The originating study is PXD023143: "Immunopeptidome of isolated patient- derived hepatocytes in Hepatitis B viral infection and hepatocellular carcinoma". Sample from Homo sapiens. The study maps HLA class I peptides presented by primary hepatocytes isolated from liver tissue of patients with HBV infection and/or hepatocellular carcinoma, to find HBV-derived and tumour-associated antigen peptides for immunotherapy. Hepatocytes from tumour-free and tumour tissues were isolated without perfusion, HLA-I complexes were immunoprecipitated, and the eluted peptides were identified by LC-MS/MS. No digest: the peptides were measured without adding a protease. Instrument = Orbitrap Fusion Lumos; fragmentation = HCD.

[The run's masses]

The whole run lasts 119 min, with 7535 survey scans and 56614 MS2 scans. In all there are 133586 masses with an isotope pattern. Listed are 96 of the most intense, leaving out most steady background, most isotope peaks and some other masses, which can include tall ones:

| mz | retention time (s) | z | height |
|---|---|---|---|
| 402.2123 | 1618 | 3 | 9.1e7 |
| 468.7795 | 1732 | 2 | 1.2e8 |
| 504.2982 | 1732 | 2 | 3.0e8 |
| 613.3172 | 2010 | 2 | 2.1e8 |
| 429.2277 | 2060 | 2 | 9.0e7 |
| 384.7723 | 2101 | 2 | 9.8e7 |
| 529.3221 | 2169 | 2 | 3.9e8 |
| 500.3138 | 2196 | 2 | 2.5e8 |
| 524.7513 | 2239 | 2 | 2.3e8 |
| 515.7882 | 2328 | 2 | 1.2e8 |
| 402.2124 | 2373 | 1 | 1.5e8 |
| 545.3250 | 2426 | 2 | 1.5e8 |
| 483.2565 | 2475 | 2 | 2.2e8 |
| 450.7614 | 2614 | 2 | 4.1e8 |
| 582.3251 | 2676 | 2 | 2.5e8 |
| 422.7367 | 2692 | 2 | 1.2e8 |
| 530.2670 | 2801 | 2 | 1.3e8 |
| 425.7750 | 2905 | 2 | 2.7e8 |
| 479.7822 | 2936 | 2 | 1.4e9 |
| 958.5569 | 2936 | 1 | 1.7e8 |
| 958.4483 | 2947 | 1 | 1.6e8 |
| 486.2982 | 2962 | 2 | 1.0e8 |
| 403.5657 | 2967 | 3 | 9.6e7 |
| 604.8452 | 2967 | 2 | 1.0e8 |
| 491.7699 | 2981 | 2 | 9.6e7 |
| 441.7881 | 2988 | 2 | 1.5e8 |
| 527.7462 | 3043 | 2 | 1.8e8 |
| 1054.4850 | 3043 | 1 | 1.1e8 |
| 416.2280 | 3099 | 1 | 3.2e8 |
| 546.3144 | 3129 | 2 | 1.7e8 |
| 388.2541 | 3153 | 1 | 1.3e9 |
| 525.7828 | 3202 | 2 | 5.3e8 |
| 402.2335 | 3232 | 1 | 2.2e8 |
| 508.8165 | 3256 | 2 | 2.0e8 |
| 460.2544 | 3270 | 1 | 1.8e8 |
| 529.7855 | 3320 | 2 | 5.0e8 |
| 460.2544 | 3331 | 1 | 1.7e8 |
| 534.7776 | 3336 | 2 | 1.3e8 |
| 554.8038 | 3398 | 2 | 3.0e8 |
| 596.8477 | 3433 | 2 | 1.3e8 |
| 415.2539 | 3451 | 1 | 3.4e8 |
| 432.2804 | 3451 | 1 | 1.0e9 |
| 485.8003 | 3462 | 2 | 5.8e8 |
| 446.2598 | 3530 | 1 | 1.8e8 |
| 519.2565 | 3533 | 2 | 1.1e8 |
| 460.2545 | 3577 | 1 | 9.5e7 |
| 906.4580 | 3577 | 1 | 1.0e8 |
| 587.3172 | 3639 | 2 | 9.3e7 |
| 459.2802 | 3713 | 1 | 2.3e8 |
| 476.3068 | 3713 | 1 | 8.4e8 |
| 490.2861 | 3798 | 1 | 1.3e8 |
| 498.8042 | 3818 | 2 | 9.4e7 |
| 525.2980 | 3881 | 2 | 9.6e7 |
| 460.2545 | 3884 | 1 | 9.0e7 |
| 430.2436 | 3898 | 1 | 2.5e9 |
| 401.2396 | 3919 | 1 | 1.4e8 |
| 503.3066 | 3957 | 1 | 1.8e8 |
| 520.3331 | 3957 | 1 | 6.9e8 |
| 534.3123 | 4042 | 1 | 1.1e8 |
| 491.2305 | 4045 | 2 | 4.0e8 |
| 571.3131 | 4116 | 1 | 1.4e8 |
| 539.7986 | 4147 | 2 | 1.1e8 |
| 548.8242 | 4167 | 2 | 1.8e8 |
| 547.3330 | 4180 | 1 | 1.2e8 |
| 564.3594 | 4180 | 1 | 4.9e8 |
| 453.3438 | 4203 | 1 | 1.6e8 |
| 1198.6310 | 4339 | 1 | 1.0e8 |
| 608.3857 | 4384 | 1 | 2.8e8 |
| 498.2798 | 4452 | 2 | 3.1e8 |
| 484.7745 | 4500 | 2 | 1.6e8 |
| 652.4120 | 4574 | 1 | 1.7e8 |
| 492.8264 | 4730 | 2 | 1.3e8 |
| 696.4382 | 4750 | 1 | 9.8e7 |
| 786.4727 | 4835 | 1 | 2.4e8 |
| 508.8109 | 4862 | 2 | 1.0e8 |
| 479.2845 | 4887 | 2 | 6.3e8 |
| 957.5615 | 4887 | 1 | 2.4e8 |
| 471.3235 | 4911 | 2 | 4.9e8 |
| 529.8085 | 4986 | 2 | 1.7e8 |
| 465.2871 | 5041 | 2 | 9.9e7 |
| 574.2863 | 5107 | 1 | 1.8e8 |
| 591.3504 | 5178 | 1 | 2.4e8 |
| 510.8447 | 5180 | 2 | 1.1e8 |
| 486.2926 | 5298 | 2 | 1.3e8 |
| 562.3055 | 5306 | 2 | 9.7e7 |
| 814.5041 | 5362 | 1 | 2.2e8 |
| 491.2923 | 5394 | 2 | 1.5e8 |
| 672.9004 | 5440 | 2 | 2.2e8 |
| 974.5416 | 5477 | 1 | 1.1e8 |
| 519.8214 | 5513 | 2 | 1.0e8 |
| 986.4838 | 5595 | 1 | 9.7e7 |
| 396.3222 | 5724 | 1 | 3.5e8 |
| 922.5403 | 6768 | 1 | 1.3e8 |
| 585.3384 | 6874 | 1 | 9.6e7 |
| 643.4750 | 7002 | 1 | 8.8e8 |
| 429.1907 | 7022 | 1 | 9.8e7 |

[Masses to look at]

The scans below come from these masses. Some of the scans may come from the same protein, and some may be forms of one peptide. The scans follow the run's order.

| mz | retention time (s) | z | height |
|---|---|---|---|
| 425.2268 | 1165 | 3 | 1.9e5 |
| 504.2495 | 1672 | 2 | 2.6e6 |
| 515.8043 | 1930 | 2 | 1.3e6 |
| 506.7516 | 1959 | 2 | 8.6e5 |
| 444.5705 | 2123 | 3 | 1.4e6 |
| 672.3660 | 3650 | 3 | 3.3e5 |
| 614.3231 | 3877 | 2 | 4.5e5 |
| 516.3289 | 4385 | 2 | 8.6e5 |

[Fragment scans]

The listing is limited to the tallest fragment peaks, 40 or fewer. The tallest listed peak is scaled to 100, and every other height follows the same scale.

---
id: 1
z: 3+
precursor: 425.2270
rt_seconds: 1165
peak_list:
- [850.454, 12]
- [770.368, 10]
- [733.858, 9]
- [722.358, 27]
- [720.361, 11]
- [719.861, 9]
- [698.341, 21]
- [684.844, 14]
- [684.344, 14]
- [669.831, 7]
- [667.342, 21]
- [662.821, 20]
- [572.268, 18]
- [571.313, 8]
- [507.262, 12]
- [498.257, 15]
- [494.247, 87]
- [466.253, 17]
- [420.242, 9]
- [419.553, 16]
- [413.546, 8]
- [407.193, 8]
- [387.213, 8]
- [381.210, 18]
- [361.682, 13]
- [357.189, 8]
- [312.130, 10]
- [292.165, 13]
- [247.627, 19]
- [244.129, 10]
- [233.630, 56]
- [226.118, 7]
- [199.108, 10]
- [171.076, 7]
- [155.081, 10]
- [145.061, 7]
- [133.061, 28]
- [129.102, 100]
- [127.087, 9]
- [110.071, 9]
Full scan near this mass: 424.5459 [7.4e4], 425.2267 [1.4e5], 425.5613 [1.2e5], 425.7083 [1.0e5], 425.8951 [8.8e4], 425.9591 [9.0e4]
Labelled peaks:
* 133.061 = y1 +N
* 667.342 = y5
* 357.189 = b3 +ARE
* 494.247 = b4 +H
* 247.627 = b4²⁺
* 722.358 = b6 +ID
* 361.682 = b6²⁺
* 850.454 = b7 +K
* 507.262 = b8²⁺ +Y
* 571.313 = b9²⁺ +K
* 244.129 = y2-NH3
* 407.193 = y3-NH3
* 498.257 = b8-H2O²⁺
* 466.253 = a4
* 419.553 = p-NH3³⁺
* 292.165 = int KY
* 110.071 = imm(H)
Sequences that fit:
1. AREHIDKYKN (99%)

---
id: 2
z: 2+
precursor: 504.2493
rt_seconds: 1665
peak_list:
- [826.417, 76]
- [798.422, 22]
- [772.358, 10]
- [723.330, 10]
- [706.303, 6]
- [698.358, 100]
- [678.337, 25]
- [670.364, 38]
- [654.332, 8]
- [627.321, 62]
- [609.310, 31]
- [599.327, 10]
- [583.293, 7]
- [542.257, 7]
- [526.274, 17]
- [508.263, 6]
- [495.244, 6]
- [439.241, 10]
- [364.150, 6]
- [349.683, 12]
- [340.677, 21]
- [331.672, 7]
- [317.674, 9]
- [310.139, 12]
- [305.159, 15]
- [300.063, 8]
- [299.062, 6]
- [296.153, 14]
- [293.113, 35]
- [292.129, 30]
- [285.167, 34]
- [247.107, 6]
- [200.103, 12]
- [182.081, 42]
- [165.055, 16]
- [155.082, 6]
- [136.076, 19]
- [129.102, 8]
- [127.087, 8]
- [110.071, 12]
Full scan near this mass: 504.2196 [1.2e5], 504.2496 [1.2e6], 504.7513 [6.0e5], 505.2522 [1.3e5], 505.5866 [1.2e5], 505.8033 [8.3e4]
Labelled peaks:
* 182.081 = y1 +Y
* 310.139 = y2 +Q
* 723.330 = y7
* 285.167 = b2 +RQ
* 439.241 = b4 +PG
* 526.274 = b5 +S
* 627.321 = b6 +T
* 698.358 = b7 +A
* 349.683 = b7²⁺
* 826.417 = b8 +Q
* 292.129 = y2-H2O
* 293.113 = y2-NH3
* 364.150 = y3-NH3
* 706.303 = y7-NH3
* 508.263 = b5-H2O
* 609.310 = b6-H2O
* 305.159 = b6-H2O²⁺
* 340.677 = b7-H2O²⁺
* 599.327 = a6
* 670.364 = a7
* 798.422 = a8
* 495.244 = p-H2O²⁺
* 127.087 = int PG-CO
* 155.082 = int PG
* 200.103 = int AQ
* 542.257 = int PGSTAQ
* 136.076 = imm(Y)
Sequences that fit:
1. RQPGSTAQY (99%)

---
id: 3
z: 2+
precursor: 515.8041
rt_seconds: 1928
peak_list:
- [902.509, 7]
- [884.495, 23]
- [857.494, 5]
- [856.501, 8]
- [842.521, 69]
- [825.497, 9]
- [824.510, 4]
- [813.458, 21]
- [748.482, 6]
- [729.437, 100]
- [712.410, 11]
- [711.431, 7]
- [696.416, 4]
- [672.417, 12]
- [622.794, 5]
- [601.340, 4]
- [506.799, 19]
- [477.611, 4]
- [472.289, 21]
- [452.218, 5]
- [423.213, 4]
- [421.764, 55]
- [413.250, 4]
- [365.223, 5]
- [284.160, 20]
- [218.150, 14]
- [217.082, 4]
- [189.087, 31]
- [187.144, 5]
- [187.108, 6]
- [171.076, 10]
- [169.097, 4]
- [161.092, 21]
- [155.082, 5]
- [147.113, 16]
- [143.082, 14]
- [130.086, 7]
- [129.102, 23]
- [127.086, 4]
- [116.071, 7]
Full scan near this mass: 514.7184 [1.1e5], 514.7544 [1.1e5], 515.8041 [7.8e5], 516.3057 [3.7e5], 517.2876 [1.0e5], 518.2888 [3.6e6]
Labelled peaks:
* 147.113 = y1 +K
* 218.150 = y2 +A
* 672.417 = y6
* 729.437 = y7 +G
* 365.223 = y7²⁺
* 842.521 = y8 +L
* 421.764 = y8²⁺
* 472.289 = y9²⁺ +T
* 189.087 = b2 +ST
* 813.458 = b8
* 884.495 = b9 +A
* 129.102 = y1-H2O
* 130.086 = y1-NH3
* 712.410 = y7-NH3
* 825.497 = y8-NH3
* 413.250 = y8-NH3²⁺
* 171.076 = b2-H2O
* 284.160 = b3-H2O
* 161.092 = a2
* 856.501 = a9
* 506.799 = p-H2O²⁺
Sequences that fit:
1. STLGGRLQAK (99%)

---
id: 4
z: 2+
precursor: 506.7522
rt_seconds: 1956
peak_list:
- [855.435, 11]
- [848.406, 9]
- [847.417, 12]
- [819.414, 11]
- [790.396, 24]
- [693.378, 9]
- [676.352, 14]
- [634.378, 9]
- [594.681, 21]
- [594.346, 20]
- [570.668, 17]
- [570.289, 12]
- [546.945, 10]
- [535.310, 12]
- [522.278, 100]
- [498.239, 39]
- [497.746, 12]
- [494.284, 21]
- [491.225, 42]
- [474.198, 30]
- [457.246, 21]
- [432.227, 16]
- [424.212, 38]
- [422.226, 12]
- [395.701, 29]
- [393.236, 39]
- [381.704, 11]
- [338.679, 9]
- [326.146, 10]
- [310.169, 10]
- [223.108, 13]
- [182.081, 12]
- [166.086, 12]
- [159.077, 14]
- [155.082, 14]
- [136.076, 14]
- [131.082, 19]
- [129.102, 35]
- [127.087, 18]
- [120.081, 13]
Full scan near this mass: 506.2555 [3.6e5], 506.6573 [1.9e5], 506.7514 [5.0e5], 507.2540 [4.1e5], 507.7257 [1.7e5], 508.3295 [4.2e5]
Labelled peaks:
* 166.086 = y1 +F
* 223.108 = y2 +G
* 491.225 = y5 +PGN
* 393.236 = b3 +RVH
* 522.278 = b4 +E
* 310.169 = b5²⁺ +P
* 676.352 = b6 +G
* 338.679 = b6²⁺
* 790.396 = b7 +N
* 395.701 = b7²⁺
* 847.417 = b8 +G
* 424.212 = b8²⁺
* 474.198 = y5-NH3
* 494.284 = a4
* 497.746 = p-H2O²⁺
* 498.239 = p-NH3²⁺
* 127.087 = int PG-CO
* 155.082 = int PG
* 326.146 = int PGNG
* 120.081 = imm(F)
Sequences that fit:
1. RVHEPGNGF (99%)

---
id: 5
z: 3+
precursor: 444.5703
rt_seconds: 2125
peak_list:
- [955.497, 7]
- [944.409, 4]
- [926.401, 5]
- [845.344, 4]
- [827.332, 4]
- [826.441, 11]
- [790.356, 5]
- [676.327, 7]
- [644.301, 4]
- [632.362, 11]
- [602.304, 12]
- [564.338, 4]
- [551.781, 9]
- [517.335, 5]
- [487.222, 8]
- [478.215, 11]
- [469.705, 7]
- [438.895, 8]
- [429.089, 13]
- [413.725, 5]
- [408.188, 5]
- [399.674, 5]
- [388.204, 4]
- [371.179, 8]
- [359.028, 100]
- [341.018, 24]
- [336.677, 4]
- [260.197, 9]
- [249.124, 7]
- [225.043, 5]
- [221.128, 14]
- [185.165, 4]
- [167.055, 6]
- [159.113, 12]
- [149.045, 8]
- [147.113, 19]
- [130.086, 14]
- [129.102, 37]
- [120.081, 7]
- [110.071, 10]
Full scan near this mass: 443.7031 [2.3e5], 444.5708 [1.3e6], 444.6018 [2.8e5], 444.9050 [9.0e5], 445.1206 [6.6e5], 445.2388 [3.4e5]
Labelled peaks:
* 147.113 = y1 +K
* 260.197 = y2 +L
* 517.335 = y5 +ASV
* 632.362 = y6 +D
* 826.441 = y8 +GH
* 413.725 = y8²⁺
* 551.781 = y10²⁺ +FE
* 602.304 = y11²⁺ +T
* 408.188 = b7²⁺
* 487.222 = b9²⁺ +AS
* 129.102 = y1-H2O
* 130.086 = y1-NH3
* 399.674 = b7-NH3²⁺
* 478.215 = b9-H2O²⁺
* 438.895 = p-NH3³⁺
* 110.071 = imm(H)
* 120.081 = imm(F)
Sequences that fit:
1. KTFEGHDASVLK (99%)

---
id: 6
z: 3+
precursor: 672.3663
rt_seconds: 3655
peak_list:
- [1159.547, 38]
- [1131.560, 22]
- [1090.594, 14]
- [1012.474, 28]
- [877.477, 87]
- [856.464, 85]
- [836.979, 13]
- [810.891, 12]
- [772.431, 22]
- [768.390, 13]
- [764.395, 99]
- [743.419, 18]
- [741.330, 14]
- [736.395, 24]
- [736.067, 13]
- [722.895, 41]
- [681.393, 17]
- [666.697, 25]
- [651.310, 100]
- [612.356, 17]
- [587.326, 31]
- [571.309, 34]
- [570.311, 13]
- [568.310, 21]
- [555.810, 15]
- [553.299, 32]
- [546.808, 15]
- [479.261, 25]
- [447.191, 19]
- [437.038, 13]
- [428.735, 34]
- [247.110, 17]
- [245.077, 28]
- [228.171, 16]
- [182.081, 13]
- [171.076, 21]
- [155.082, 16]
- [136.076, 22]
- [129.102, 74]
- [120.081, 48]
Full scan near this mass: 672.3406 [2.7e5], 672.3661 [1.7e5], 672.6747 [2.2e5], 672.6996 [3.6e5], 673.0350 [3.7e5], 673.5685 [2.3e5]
Labelled peaks:
* 479.261 = y5
* 651.310 = y7 +GD
* 764.395 = y8 +I
* 877.477 = y9 +L
* 1090.594 = y11 +NV
* 722.895 = y14²⁺ +PKE
* 772.431 = y15²⁺ +V
* 245.077 = b2 +ED
* 571.309 = b5 +VKV
* 129.102 = y1-H2O
* 553.299 = b5-H2O
* 228.171 = int VK
* 568.310 = int PKENV
* 681.393 = int PKENVL
* 120.081 = imm(F)
Sequences that fit:
1. EDVKVPKENVLIGDGAGFK (90%)

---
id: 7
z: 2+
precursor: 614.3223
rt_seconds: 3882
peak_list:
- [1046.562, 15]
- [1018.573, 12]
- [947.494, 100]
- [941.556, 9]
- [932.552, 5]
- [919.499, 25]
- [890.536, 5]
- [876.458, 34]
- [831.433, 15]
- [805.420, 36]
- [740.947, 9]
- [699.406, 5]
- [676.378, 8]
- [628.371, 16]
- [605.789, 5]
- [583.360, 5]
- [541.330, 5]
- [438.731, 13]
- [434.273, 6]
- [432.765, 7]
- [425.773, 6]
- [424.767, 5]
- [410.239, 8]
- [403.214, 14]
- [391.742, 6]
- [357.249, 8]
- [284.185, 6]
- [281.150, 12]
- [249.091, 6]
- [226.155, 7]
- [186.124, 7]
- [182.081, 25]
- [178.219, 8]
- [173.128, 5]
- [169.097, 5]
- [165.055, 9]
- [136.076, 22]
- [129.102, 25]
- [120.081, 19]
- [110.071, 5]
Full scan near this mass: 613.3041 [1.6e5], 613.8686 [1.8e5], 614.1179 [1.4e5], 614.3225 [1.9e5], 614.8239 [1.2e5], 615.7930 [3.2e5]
Labelled peaks:
* 182.081 = y1 +Y
* 281.150 = y2 +V
* 676.378 = b6
* 805.420 = b7 +E
* 403.214 = b7²⁺
* 876.458 = b8 +A
* 438.731 = b8²⁺
* 947.494 = b9 +A
* 1046.562 = b10 +V
* 919.499 = a9
* 1018.573 = a10
* 120.081 = imm(F)
* 136.076 = imm(Y)
Sequences that fit:
1. RLFSTAEAAVY (99%)

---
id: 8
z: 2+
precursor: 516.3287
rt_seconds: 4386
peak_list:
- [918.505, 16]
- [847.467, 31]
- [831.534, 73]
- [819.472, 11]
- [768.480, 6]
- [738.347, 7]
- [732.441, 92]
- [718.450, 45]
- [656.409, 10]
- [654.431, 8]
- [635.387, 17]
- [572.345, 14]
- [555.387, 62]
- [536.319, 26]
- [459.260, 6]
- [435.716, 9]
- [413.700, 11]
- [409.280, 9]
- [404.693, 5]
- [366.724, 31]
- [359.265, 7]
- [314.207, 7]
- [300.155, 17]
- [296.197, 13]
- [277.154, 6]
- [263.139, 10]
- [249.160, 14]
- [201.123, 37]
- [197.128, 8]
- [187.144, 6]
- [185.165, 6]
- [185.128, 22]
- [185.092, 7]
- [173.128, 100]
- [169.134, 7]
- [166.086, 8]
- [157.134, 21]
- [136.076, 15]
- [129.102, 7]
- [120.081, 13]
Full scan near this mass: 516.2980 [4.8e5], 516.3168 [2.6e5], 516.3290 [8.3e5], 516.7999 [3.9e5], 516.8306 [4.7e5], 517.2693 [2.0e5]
Labelled peaks:
* 359.265 = y3 +VIK
* 555.387 = y5 +PV
* 718.450 = y6 +Y
* 831.534 = y7 +I
* 201.123 = b2 +SI
* 314.207 = b3 +I
* 129.102 = y1-H2O
* 296.197 = b3-H2O
* 459.260 = b4-H2O
* 173.128 = a2
* 169.134 = int PV-CO
* 197.128 = int PV
* 249.160 = int IY-CO
* 277.154 = int IY
* 409.280 = int PVVI
* 136.076 = imm(Y)
Sequences that fit:
1. SIIYPVVIK (99%)
Another precursor seems to contribute: LADPVFRTL (2+), giving b2 185.128, b3 300.155, y4 536.319, y5 635.387, y6 732.441, y7 847.467, y8 918.505

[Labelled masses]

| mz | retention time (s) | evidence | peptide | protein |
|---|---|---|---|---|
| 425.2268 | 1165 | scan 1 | AREHIDKYKN | ACADM |
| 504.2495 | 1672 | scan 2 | RQPGSTAQY | GAK |
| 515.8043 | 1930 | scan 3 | STLGGRLQAK | GAK |
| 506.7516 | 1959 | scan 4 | RVHEPGNGF | CRHBP |
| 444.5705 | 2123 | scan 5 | KTFEGHDASVLK | TBL3 |
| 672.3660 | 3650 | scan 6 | EDVKVPKENVLIGDGAGFK | ACADM |
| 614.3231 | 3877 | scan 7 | RLFSTAEAAVY | GAK |
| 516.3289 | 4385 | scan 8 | SIIYPVVIK | CRHBP |

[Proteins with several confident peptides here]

- Scans 1 and 6: 2 peptides of Medium-chain specific acyl-CoA dehydrogenase, mitochondrial (ACADM, P11310). These scans cover residues 253-271 and 412-421 of its 421 residues.
- Scans 2, 3 and 7: 3 peptides of Cyclin-G-associated kinase (GAK, O14976). These scans cover residues 527-537, 649-658 and 756-764 of its 1311 residues.
- Scans 4 and 8: 2 peptides of Corticotropin-releasing factor-binding protein (CRHBP, P24387). These scans cover residues 162-170 and 208-216 of its 322 residues.